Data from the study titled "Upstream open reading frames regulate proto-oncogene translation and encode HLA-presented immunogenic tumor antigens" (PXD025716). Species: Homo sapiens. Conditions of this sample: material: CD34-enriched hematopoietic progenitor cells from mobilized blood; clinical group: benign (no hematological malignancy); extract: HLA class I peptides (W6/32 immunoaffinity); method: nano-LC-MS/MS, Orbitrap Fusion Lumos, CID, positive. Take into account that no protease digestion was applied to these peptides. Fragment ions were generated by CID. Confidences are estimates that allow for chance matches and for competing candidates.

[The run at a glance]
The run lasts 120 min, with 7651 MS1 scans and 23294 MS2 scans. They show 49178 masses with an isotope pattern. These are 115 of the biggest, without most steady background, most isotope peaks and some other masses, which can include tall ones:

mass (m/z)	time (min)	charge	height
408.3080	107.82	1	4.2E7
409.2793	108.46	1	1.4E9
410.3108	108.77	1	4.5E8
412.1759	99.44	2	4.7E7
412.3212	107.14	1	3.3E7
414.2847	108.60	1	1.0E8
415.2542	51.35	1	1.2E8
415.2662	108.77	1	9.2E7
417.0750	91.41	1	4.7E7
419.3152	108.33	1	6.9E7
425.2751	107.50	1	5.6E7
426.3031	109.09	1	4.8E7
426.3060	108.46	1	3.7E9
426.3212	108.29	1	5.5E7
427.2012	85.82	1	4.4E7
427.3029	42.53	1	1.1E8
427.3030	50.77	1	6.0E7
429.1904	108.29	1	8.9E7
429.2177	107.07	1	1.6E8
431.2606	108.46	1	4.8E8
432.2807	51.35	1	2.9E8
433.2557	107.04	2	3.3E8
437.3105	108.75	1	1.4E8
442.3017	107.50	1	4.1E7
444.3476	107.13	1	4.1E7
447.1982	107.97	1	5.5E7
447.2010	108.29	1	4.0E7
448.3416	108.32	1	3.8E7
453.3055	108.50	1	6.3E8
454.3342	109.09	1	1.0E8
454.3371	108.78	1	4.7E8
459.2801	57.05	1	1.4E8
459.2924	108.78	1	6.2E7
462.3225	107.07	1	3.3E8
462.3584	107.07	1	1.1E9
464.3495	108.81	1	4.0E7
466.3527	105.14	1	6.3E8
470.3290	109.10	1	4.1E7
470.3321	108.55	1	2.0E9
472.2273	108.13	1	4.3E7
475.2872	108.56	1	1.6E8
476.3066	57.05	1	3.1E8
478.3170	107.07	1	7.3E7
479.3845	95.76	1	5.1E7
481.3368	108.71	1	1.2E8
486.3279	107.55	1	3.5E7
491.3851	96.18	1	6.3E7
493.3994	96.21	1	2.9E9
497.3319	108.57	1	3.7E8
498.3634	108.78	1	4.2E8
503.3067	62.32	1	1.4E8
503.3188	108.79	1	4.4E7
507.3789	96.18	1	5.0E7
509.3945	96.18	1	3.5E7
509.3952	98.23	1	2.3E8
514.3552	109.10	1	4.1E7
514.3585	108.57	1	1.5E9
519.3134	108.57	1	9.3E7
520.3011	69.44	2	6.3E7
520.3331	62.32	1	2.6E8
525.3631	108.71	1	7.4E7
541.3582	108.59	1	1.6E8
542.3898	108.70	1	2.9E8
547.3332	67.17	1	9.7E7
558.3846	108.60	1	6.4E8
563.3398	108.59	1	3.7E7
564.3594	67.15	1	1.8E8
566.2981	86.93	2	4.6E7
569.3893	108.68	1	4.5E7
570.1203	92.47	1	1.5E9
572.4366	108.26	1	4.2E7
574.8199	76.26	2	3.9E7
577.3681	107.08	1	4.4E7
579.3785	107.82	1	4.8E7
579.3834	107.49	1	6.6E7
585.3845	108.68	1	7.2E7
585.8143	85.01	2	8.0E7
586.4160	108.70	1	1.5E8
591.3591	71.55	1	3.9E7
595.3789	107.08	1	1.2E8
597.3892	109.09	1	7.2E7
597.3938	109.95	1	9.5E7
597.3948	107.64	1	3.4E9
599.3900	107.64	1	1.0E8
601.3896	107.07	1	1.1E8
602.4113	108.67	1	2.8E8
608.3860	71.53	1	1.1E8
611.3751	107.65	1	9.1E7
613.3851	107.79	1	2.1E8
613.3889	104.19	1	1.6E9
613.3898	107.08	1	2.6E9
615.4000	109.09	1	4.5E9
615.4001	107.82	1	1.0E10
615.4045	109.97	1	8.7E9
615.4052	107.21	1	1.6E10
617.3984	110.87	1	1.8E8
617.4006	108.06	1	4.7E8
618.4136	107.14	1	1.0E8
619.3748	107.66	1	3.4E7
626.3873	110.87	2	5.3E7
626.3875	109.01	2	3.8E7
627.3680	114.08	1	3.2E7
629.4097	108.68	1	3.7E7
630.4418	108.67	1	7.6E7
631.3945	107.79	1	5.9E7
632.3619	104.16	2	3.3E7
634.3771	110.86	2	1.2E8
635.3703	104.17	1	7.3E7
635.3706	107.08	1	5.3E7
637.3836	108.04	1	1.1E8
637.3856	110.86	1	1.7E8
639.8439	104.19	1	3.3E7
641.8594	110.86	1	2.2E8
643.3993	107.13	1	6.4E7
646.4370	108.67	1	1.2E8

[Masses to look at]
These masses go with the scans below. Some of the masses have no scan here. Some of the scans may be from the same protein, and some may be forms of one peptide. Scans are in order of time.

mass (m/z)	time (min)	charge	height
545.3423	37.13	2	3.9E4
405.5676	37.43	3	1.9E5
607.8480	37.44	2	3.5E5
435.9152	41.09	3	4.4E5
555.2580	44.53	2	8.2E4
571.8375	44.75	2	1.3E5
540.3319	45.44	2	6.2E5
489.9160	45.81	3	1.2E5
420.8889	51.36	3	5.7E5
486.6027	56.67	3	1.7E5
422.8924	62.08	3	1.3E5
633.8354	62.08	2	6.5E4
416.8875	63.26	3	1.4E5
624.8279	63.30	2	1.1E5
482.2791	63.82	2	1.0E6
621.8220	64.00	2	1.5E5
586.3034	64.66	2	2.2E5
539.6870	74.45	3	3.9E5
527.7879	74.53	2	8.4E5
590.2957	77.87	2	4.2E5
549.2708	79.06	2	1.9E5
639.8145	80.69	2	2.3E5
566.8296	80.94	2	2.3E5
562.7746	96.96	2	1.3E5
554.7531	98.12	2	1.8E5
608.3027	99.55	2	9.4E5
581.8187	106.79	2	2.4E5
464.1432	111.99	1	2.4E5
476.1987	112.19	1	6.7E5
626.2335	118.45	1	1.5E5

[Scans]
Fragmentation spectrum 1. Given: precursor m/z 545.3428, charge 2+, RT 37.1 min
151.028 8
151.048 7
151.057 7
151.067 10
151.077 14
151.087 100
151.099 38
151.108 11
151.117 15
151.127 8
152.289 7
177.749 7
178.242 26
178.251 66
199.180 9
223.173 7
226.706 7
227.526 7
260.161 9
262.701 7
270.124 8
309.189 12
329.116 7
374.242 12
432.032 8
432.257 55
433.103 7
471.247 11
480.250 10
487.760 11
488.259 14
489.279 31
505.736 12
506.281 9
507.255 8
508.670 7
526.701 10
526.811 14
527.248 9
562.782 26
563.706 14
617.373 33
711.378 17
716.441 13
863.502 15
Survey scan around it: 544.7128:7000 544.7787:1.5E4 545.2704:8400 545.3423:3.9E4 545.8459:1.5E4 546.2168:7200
Proposed sequence: IIFVKSVQR, strong, 90%
Source protein: ATP-dependent RNA helicase DDX39A (DDX39A, O00148)
What each peak is: 199.180 a2; 309.189 y5²⁺; 374.242 b3; 432.257 y7²⁺; 489.279 y4; 617.373 y5; 716.441 y6; 863.502 y7

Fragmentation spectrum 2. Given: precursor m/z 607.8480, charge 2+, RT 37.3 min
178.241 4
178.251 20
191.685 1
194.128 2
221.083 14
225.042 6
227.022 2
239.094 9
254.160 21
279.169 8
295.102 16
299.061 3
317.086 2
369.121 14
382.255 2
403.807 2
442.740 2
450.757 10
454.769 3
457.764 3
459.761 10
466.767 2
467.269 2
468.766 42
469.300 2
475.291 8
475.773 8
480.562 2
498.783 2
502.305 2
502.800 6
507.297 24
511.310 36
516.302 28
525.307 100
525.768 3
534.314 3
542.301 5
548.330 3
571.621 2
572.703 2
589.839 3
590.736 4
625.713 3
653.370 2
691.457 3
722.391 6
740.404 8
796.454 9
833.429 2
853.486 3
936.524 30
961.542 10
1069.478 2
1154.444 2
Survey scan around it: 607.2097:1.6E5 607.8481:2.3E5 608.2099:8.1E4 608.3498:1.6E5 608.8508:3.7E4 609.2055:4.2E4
Proposed sequence: RPKPSSSPVIF, very strong, 98%
Source protein: Poly(rC)-binding protein 2 (PCBP2, Q15366)
What each peak is: 254.160 b2; 279.169 y2; 382.255 b3; 459.761 b9-H2O²⁺; 468.766 b9²⁺; 475.291 y4; 516.302 b10-H2O²⁺; 525.307 b10²⁺; 548.330 b5-H2O; 653.370 b6; 722.391 b7-H2O; 740.404 b7; 936.524 b9; 961.542 y9

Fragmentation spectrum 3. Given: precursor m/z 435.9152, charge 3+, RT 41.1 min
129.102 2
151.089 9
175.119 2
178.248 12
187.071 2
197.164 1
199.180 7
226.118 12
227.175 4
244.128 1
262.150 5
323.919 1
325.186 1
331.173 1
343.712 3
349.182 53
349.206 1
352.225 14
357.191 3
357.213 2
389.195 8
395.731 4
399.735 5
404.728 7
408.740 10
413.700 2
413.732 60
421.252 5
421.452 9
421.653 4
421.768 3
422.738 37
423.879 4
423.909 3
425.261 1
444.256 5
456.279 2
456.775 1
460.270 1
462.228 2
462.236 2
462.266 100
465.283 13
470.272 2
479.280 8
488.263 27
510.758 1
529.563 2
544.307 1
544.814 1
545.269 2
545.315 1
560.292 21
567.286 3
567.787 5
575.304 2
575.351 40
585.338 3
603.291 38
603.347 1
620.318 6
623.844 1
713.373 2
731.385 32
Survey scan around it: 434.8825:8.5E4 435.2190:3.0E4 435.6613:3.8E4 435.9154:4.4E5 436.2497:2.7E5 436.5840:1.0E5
Proposed sequence: RTMVDKLLSSR, very strong, 99%
Source protein: Serine/threonine-protein kinase PLK1 (PLK1, P53350)
What each peak is: 175.119 y1; 199.180 internal-LL-CO; 227.175 internal-LL; 244.128 internal-DK; 262.150 y2; 331.173 y3-H2O; 343.712 y6-NH3²⁺; 349.182 y3; 352.225 y6²⁺; 357.191 b6-H2O²⁺; 357.213 internal-DKL; 389.195 b3; 413.732 b7-H2O²⁺; 422.738 b7²⁺; 444.256 y4-H2O; 456.279 internal-VDKL; 460.270 a4; 462.266 y4; 470.272 b8-H2O²⁺; 479.280 b8²⁺; 488.263 b4; 575.351 y5; 603.291 b5; 713.373 b6-H2O; 731.385 b6

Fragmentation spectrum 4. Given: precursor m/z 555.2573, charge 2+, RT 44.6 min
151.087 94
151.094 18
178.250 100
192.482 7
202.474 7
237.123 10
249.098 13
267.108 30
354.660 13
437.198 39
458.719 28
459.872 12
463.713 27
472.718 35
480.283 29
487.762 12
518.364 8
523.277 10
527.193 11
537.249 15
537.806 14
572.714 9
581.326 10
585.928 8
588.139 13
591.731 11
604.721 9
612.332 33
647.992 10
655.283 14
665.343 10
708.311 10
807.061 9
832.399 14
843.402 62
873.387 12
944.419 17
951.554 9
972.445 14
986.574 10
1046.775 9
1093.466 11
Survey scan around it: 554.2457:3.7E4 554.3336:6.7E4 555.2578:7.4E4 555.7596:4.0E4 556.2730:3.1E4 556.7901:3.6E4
Proposed sequence: HEMEKAFAF, very strong, 99%
Source protein: E3 ubiquitin-protein ligase makorin-2 (MKRN2, Q9H000)
What each peak is: 237.123 y2; 249.098 b2-H2O; 267.108 b2; 354.660 b6-H2O²⁺; 437.198 b7²⁺; 463.713 b8-H2O²⁺; 472.718 b8²⁺; 527.193 b4; 655.283 b5; 708.311 b6-H2O; 843.402 y7; 873.387 b7; 944.419 b8; 972.445 y8

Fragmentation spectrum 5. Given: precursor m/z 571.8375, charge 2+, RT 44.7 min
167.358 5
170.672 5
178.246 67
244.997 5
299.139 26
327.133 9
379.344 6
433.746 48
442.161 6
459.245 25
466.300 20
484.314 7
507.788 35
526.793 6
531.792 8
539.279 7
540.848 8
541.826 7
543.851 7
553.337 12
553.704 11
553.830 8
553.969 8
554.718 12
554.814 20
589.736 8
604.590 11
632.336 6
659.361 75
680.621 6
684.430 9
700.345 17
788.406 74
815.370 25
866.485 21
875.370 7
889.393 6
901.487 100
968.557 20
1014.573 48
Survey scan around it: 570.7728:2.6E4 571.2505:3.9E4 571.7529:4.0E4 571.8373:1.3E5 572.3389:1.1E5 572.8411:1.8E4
Proposed sequence: KLLESIFHR, very strong, 99%
Source protein: Ubiquitin-conjugating enzyme E2 Q1 (UBE2Q1, Q7Z7E8)
What each peak is: 459.245 y3; 466.300 b4-H2O; 484.314 b4; 507.788 y8²⁺; 553.337 b5-H2O; 659.361 y5; 684.430 b6; 788.406 y6; 901.487 y7; 968.557 b8; 1014.573 y8

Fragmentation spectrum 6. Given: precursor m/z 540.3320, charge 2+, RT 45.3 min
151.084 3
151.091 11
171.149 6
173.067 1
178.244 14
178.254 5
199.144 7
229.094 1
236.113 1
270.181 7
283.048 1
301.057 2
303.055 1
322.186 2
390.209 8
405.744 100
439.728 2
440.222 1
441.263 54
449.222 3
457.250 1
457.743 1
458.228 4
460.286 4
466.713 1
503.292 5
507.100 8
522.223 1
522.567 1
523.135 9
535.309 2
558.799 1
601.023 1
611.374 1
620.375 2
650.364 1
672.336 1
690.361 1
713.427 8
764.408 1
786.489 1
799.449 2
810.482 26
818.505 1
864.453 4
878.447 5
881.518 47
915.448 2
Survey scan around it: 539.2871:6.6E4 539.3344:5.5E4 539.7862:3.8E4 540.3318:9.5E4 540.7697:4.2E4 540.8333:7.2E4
Proposed sequence: VVAPPGVVVSR, very strong, 99%
Source protein: Translation initiation factor eIF2B subunit epsilon (EIF2B5, Q13144)
What each peak is: 171.149 a2; 199.144 b2; 270.181 b3; 405.744 y8²⁺; 441.263 y9²⁺; 460.286 y4; 503.292 b6-H2O; 620.375 b7; 713.427 y7; 810.482 y8; 818.505 b9; 881.518 y9

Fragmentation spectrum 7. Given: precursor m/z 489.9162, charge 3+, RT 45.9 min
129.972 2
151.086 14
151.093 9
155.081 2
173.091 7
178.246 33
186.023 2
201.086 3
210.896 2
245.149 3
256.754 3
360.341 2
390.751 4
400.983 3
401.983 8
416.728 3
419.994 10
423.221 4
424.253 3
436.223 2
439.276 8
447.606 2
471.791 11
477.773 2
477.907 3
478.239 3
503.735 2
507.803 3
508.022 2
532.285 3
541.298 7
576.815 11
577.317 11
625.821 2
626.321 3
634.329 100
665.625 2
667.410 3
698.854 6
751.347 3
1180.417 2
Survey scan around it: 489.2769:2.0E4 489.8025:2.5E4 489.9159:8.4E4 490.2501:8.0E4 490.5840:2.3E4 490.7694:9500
Proposed sequence: AEDALHNLDRKW, very strong, 99%
Source protein: Serine/arginine-rich splicing factor 10 (SRSF10, O75494)
What each peak is: 173.091 a2; 201.086 b2; 245.149 y3²⁺; 423.221 y10³⁺; 541.298 y8²⁺; 576.815 y9²⁺; 577.317 y9²⁺ isotope; 625.821 y10-NH3²⁺; 626.321 y10-NH3²⁺ isotope; 634.329 y10²⁺; 698.854 y11²⁺

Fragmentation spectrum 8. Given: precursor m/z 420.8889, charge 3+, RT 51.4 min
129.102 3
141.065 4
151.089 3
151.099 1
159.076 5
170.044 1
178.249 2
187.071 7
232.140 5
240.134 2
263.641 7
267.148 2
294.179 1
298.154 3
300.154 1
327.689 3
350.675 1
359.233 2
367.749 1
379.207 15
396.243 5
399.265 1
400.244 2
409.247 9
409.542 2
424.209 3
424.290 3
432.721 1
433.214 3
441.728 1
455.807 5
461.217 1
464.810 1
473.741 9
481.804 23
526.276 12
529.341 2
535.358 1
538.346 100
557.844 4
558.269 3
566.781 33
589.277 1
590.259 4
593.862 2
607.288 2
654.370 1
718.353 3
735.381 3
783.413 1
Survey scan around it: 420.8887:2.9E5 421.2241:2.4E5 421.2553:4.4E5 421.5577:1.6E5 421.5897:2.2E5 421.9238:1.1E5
Proposed sequence: KWYEKFFGR, very strong, 99%
Source protein: Chitobiosyldiphosphodolichol beta-mannosyltransferase (ALG1, Q9BT22)
What each peak is: 232.140 y2; 263.641 y4²⁺; 298.154 b2-NH3; 327.689 y5²⁺; 379.207 y3; 432.721 b6-H2O²⁺; 433.214 b6-NH3²⁺; 441.728 b6²⁺; 461.217 b3-NH3; 473.741 y7²⁺; 526.276 y4; 558.269 y8-NH3²⁺; 566.781 y8²⁺; 589.277 b4-H2O; 590.259 b4-NH3; 607.288 b4; 654.370 y5; 718.353 b5-NH3; 735.381 b5; 783.413 y6

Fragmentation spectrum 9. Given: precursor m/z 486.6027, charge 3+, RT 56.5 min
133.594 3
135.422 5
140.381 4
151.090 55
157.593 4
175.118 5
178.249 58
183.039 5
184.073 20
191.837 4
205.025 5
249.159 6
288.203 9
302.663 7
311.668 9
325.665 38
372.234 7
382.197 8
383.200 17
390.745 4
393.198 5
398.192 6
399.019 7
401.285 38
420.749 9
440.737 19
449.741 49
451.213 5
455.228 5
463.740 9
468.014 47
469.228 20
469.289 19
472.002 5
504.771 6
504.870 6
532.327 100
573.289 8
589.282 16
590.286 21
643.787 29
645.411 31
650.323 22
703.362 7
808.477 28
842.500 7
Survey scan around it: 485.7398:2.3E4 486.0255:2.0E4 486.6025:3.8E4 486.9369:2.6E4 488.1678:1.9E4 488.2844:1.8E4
Proposed sequence: RSKYDYLMILR, very strong, 99%
Source protein: Terminal nucleotidyltransferase 5C (TENT5C, Q5VWP2)
What each peak is: 175.118 y1; 288.203 y2; 325.665 b5²⁺; 372.234 b3; 398.192 b6-H2O²⁺; 401.285 y3; 455.228 b7-NH3²⁺; 463.740 b7²⁺; 532.327 y4; 645.411 y5; 650.323 b5; 808.477 y6

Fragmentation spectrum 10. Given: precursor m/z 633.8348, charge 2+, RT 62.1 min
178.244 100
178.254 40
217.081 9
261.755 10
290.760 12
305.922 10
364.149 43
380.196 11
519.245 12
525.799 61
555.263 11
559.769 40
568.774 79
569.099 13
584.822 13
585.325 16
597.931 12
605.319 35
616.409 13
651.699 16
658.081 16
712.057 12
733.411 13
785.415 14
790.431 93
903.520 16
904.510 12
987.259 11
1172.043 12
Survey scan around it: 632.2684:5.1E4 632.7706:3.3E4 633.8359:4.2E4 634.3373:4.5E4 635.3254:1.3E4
Proposed sequence: SEFLGKRPWF, very strong, 99%
Source protein: Glutathione S-transferase Mu 1 (GSTM1, P09488) (or a close relative)
What each peak is: 217.081 b2; 364.149 b3; 525.799 y8²⁺; 605.319 y4; 733.411 y5; 790.431 y6; 903.520 y7

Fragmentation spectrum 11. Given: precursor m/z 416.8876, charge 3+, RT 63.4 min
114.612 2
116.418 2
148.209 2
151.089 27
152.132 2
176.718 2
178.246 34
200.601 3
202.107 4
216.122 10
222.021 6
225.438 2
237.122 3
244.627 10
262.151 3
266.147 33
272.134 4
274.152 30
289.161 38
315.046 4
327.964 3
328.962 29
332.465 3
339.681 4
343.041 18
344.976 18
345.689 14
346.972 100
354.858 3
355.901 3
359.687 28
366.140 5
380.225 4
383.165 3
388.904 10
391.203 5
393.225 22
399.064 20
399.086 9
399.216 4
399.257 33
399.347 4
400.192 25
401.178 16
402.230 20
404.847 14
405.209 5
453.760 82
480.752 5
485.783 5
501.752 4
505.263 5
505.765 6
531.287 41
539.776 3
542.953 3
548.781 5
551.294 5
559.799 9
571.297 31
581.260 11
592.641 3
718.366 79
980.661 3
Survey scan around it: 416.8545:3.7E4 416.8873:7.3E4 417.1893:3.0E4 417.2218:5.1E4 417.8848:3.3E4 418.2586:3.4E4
Proposed sequence: RLWDFIENR, strong, 90%
Source protein: E3 ubiquitin-protein ligase makorin-2 (MKRN2, Q9H000)
What each peak is: 200.601 y3-H2O²⁺; 266.147 y4²⁺; 272.134 y2-NH3; 289.161 y2; 339.681 y5²⁺; 359.687 b5²⁺; 400.192 y3-H2O; 401.178 y3-NH3; 480.752 b7²⁺; 531.287 y4; 571.297 b4; 718.366 b5

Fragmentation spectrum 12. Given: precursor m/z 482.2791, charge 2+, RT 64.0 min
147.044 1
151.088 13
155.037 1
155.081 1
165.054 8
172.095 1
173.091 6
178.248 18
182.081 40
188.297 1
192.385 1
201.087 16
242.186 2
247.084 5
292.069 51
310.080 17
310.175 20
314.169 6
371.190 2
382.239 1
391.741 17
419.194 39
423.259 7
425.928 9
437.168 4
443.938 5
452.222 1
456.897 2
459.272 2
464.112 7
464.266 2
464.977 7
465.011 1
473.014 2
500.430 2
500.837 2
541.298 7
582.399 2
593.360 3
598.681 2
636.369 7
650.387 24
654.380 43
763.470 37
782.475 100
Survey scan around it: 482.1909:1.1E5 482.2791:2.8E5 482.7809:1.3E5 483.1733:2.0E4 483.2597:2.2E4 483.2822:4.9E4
Proposed sequence: AELGGLLKY, strong, 95%
Source protein: 26S proteasome non-ATPase regulatory subunit 11 (PSMD11, O00231)
What each peak is: 173.091 a2; 182.081 y1; 201.087 b2; 242.186 internal-LK; 310.175 y2; 314.169 b3; 371.190 b4; 382.239 y7²⁺; 391.741 b8²⁺; 423.259 y3; 541.298 b6; 593.360 y5; 636.369 b7-H2O; 650.387 y6; 654.380 b7; 763.470 y7; 782.475 b8

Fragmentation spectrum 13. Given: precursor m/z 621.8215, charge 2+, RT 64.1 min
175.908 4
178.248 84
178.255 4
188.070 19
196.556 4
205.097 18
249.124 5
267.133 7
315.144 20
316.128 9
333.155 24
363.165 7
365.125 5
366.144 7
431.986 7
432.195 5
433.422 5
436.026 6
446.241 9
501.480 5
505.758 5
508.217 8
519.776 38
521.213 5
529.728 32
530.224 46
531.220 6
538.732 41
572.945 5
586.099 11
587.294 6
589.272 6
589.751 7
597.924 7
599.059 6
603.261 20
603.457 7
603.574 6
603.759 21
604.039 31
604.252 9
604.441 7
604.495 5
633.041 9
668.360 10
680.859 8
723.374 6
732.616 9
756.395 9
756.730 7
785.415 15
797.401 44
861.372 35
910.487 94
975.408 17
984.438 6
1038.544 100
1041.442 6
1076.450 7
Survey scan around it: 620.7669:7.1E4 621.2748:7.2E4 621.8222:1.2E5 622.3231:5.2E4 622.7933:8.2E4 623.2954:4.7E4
Proposed sequence: AEEKPIEIQW, very strong, 99%
Source protein: Ribosome biogenesis protein BRX1 homolog (BRIX1, Q8TDN6)
What each peak is: 205.097 y1; 315.144 y2-H2O; 316.128 y2-NH3; 333.155 y2; 446.241 y3; 519.776 b9²⁺; 668.360 b6; 785.415 y6; 797.401 b7; 910.487 b8; 1038.544 b9

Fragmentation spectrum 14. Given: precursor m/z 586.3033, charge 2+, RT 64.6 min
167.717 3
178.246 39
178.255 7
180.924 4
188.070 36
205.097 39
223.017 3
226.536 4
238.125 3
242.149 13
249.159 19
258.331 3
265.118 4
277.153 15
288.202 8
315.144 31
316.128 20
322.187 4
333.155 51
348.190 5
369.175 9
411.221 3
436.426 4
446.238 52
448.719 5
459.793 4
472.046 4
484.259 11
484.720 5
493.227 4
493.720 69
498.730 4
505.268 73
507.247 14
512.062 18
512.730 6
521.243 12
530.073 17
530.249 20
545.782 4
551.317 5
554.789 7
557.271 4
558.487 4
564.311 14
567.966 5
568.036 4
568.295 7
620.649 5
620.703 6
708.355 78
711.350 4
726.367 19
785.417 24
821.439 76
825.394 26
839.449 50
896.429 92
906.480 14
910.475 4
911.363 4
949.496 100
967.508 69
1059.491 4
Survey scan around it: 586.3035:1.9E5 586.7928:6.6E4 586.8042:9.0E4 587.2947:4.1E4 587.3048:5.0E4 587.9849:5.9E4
Against scan 13, this peptide measures about 71.04 Da lighter. Shared peaks include that scan's y1, y2, y3 and y6. Moved by the same mass, divided by the ion's charge: that scan's b7 to 726.367 (b6 here), b8 to 839.449 (b7 here), b9 to 967.508 (b8 here), b9²⁺ to 484.259 (b8²⁺ here).
Proposed sequence: EEKPIEIQW, very strong, 99%
Source protein: Ribosome biogenesis protein BRX1 homolog (BRIX1, Q8TDN6)
What each peak is: 205.097 y1; 242.149 internal-IQ; 315.144 y2-H2O; 316.128 y2-NH3; 333.155 y2; 369.175 b3-H2O; 411.221 b7-H2O²⁺; 446.238 y3; 484.259 b8²⁺; 557.271 y4-H2O; 708.355 b6-H2O; 726.367 b6; 785.417 y6; 821.439 b7-H2O; 839.449 b7; 949.496 b8-H2O; 967.508 b8
Further peaks fit a co-eluting peptide: LYANM(+15.99)FERL (2+), giving 277.153 b2; 288.202 y2; 348.190 b3; 564.311 y4; 711.350 y5; 825.394 y6; 896.429 y7; 1059.491 y8

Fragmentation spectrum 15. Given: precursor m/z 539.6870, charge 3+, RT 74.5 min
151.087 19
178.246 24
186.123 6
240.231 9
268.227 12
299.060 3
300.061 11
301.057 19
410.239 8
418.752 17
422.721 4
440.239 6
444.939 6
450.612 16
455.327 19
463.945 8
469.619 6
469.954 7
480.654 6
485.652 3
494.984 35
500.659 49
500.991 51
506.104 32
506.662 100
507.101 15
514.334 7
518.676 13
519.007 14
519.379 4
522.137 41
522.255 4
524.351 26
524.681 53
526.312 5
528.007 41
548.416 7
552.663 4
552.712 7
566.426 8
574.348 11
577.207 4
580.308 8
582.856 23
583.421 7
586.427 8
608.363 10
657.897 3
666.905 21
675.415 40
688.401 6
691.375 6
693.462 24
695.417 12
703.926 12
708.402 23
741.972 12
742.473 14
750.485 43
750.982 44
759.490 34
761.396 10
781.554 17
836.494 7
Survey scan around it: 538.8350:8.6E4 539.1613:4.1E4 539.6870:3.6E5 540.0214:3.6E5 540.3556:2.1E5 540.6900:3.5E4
Proposed sequence: RRKELKKIRVKY, weak, 40%
Source protein: Angiogenic factor with G patch and FHA domains 1 (AGGF1, Q8N302), if the peptide is right
What each peak is: 524.351 y8²⁺

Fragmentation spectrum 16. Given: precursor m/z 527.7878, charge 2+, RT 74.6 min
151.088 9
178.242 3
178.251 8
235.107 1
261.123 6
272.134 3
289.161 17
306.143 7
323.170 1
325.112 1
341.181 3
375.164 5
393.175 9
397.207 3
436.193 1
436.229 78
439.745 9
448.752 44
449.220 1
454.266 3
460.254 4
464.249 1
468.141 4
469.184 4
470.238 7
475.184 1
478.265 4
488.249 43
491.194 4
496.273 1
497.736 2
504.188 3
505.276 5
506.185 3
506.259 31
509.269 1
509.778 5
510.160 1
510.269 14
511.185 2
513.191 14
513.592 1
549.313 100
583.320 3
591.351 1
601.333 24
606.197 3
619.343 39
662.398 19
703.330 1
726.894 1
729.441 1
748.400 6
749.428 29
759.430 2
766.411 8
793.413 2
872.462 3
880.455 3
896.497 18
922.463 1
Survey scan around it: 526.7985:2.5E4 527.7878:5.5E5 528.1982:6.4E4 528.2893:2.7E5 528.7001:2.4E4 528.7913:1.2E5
Proposed sequence: SAFSILFNR, very strong, 99%
Source protein: Cytosolic phospholipase A2 (PLA2G4A, P47712)
What each peak is: 235.107 internal-FS; 272.134 y2-NH3; 289.161 y2; 306.143 b3; 375.164 b4-H2O; 393.175 b4; 436.229 y3; 439.745 y7-H2O²⁺; 448.752 y7²⁺; 478.265 a5; 488.249 b5-H2O; 506.259 b5; 549.313 y4; 591.351 a6; 601.333 b6-H2O; 619.343 b6; 662.398 y5; 748.400 b7-H2O; 749.428 y6; 766.411 b7; 880.455 b8; 896.497 y7

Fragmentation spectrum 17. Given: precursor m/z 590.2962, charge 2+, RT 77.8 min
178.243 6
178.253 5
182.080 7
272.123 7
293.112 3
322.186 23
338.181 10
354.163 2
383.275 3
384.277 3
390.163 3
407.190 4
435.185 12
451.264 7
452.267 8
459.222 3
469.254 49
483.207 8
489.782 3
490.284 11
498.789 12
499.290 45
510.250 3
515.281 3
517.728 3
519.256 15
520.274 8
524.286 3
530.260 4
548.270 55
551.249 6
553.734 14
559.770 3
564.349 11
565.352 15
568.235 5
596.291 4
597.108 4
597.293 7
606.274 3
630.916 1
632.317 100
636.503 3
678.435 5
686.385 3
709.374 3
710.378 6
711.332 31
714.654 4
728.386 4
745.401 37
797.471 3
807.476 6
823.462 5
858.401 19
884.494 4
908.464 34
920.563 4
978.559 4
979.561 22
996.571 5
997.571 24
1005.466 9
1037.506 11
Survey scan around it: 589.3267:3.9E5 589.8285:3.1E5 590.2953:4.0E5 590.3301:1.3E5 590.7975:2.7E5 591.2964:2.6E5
Proposed sequence: AAEYLYFFR, very strong, 99%
Source protein: Eukaryotic translation initiation factor 3 subunit E (EIF3E, P60228)
What each peak is: 272.123 b3; 293.112 internal-EY; 322.186 y2; 407.190 a4; 435.185 b4; 469.254 y3; 510.250 y7-H2O²⁺; 519.256 y7²⁺; 520.274 a5; 530.260 b5-H2O; 548.270 b5; 632.317 y4; 711.332 b6; 745.401 y5; 858.401 b7; 908.464 y6; 1005.466 b8; 1037.506 y7

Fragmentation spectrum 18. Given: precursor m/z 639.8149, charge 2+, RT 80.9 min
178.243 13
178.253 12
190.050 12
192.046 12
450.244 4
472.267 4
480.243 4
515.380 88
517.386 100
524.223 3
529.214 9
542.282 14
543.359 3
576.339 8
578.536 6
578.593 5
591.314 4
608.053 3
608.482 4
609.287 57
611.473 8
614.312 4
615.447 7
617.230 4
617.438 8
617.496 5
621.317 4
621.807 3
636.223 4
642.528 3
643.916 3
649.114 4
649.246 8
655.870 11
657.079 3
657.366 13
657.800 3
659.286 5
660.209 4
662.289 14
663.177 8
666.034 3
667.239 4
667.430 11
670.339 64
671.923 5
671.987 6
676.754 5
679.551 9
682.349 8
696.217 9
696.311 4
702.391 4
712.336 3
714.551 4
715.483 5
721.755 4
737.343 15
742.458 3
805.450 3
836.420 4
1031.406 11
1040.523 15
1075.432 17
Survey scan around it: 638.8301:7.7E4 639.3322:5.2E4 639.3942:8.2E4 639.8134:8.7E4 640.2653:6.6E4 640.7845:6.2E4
Proposed sequence: AEIDLQELQGY, strong, 90%
Source protein: Anaphase-promoting complex subunit 2 (ANAPC2, Q9UJX6)
What each peak is: 480.243 y4; 542.282 b5; 609.287 y5; 670.339 b6; 737.343 y6; 1040.523 b9

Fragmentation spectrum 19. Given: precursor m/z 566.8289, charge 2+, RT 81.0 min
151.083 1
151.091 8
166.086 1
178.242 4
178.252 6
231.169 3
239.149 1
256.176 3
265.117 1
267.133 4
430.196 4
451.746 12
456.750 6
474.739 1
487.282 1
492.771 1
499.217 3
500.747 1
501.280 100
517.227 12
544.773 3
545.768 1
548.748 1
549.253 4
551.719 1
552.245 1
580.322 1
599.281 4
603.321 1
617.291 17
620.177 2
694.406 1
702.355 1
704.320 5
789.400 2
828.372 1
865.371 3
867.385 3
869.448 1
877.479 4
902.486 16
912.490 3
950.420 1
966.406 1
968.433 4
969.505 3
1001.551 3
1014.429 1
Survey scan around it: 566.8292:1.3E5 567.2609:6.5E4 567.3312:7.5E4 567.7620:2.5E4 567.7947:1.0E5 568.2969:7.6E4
Proposed sequence: VRPSYWLVL, very strong, 99%
Source protein: Trinucleotide repeat-containing gene 6B protein (TNRC6B, Q9UPQ9)
What each peak is: 231.169 y2; 239.149 b2-NH3; 256.176 b2; 451.746 b7²⁺; 492.771 b8-NH3²⁺; 501.280 b8²⁺; 603.321 b5; 789.400 b6; 877.479 y7; 902.486 b7; 1001.551 b8
Further peaks fit a co-eluting peptide: TWTEVSYTF (2+), giving 166.086 y1; 267.133 y2; 430.196 y3; 517.227 y4; 617.291 b5; 704.320 b6; 867.385 b7; 968.433 b8

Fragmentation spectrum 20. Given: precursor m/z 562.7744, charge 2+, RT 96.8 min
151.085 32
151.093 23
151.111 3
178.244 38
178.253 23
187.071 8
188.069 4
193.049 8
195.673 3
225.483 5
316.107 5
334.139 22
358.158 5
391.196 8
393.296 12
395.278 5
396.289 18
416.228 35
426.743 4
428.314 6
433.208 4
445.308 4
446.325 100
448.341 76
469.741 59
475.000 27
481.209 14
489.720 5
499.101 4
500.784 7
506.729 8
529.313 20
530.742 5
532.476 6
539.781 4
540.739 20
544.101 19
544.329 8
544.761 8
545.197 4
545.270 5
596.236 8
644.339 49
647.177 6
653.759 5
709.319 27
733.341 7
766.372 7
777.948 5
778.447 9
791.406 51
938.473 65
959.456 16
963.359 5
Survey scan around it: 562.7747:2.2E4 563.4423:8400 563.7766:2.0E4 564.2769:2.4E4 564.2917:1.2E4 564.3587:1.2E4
Proposed sequence: GEFFDIHLF, very strong, 99%
Source protein: von Willebrand factor (VWF, P04275)
What each peak is: 187.071 b2; 334.139 b3; 416.228 y3; 469.741 y7²⁺; 481.209 b4; 529.313 y4; 596.236 b5; 644.339 y5; 709.319 b6; 791.406 y6; 938.473 y7; 959.456 b8

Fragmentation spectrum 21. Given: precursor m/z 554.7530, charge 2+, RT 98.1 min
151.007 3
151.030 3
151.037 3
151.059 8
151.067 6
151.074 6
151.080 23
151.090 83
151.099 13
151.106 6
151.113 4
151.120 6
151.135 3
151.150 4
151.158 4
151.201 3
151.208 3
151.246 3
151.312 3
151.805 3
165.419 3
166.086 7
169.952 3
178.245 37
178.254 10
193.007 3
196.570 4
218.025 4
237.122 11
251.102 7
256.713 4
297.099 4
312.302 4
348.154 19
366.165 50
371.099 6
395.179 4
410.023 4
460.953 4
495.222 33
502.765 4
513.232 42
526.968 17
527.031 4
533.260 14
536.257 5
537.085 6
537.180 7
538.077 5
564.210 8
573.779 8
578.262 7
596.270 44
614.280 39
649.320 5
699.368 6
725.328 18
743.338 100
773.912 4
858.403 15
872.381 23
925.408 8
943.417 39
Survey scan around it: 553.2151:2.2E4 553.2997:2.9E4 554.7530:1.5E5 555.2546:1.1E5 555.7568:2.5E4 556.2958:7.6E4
Proposed sequence: SYPFTFEAF, very strong, 99%
Source protein: Tectonic-like complex member MKS1 (MKS1, Q9NXB0)
What each peak is: 166.086 y1; 237.122 y2; 251.102 b2; 348.154 b3; 366.165 y3; 495.222 b4; 513.232 y4; 578.262 b5-H2O; 596.270 b5; 614.280 y5; 725.328 b6-H2O; 743.338 b6; 858.403 y7; 872.381 b7; 925.408 b8-H2O; 943.417 b8

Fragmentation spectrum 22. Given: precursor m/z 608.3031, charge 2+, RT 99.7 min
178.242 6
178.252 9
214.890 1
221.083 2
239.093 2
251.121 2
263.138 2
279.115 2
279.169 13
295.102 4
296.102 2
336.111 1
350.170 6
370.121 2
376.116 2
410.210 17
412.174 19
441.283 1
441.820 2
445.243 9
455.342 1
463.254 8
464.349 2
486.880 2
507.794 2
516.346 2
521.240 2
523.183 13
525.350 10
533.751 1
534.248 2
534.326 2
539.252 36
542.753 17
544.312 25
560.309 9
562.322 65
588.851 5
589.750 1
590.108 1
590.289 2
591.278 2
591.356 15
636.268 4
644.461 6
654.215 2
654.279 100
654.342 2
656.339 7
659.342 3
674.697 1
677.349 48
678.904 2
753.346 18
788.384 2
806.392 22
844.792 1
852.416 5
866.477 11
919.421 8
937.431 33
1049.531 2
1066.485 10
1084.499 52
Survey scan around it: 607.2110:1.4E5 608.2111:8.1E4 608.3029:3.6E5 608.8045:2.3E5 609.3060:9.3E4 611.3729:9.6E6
Proposed sequence: VYTVVDEMFL, very strong, 99%
Source protein: AP-2 complex subunit sigma (AP2S1, P53680)
What each peak is: 251.121 internal-MF-CO; 263.138 b2; 279.115 internal-MF; 279.169 y2; 376.116 internal-DEM; 410.210 y3; 445.243 b4-H2O; 463.254 b4; 521.240 y4-H2O; 523.183 internal-DEMF; 534.326 a5; 539.252 y4; 544.312 b5-H2O; 562.322 b5; 636.268 y5-H2O; 654.279 y5; 659.342 b6-H2O; 677.349 b6; 753.346 y6; 788.384 b7-H2O; 806.392 b7; 852.416 y7; 919.421 b8-H2O; 937.431 b8; 1066.485 b9-H2O; 1084.499 b9

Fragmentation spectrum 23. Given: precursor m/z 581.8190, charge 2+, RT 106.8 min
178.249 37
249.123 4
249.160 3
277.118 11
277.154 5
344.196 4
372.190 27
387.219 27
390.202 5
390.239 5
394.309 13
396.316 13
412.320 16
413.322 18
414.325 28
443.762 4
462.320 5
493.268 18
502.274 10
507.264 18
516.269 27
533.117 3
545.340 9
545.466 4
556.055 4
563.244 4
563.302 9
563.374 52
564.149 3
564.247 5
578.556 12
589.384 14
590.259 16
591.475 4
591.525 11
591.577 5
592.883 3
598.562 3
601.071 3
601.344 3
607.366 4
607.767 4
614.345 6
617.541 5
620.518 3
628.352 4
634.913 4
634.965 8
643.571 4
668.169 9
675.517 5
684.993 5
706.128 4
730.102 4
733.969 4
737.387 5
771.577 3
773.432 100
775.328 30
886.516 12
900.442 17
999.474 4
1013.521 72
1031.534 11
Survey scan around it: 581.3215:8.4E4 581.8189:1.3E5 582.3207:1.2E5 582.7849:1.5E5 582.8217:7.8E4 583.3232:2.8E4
Proposed sequence: no confident match

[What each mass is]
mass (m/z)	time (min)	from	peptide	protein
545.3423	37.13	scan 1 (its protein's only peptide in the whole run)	IIFVKSVQR	DDX39A (rests on one peptide)
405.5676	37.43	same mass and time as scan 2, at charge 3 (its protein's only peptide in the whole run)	RPKPSSSPVIF	PCBP2 (rests on one peptide)
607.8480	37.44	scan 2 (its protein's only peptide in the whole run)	RPKPSSSPVIF	PCBP2 (rests on one peptide)
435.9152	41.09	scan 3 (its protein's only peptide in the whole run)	RTMVDKLLSSR	PLK1 (rests on one peptide)
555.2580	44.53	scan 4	HEMEKAFAF	MKRN2
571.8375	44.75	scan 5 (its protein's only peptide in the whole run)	KLLESIFHR	UBE2Q1 (rests on one peptide)
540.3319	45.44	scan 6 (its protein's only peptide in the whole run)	VVAPPGVVVSR	EIF2B5 (rests on one peptide)
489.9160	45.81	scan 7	AEDALHNLDRKW	SRSF10
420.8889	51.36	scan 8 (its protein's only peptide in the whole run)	KWYEKFFGR	ALG1 (rests on one peptide)
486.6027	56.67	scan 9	RSKYDYLMILR	TENT5C
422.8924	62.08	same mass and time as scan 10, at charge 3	SEFLGKRPWF	GSTM1 (or a close relative)
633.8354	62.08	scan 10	SEFLGKRPWF	GSTM1 (or a close relative)
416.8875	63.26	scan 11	RLWDFIENR	MKRN2
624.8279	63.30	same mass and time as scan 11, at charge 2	RLWDFIENR	MKRN2
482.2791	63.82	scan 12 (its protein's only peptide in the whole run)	AELGGLLKY	PSMD11 (rests on one peptide)
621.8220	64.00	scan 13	AEEKPIEIQW	BRIX1
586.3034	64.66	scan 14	EEKPIEIQW	BRIX1
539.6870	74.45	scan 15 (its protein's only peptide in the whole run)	RRKELKKIRVKY (only a guess)	AGGF1, if the peptide is right (rests on one peptide)
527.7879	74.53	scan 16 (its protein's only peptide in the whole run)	SAFSILFNR	PLA2G4A (rests on one peptide)
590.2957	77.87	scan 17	AAEYLYFFR	EIF3E
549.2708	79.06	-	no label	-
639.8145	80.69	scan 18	AEIDLQELQGY	ANAPC2
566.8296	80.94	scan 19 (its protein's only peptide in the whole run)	VRPSYWLVL	TNRC6B (rests on one peptide)
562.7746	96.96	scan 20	GEFFDIHLF	VWF
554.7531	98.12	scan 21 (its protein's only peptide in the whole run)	SYPFTFEAF	MKS1 (rests on one peptide)
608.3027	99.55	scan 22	VYTVVDEMFL	AP2S1
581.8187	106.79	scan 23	no label	-
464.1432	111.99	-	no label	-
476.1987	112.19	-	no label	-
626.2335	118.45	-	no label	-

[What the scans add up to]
- Scans 4 and 11: 2 peptides of E3 ubiquitin-protein ligase makorin-2 (MKRN2, Q9H000). These scans cover residues 222-230 and 377-385 of its 416 residues.
- Scans 13 and 14: 2 peptides of Ribosome biogenesis protein BRX1 homolog (BRIX1, Q8TDN6). These scans cover residues 311-320 of its 353 residues.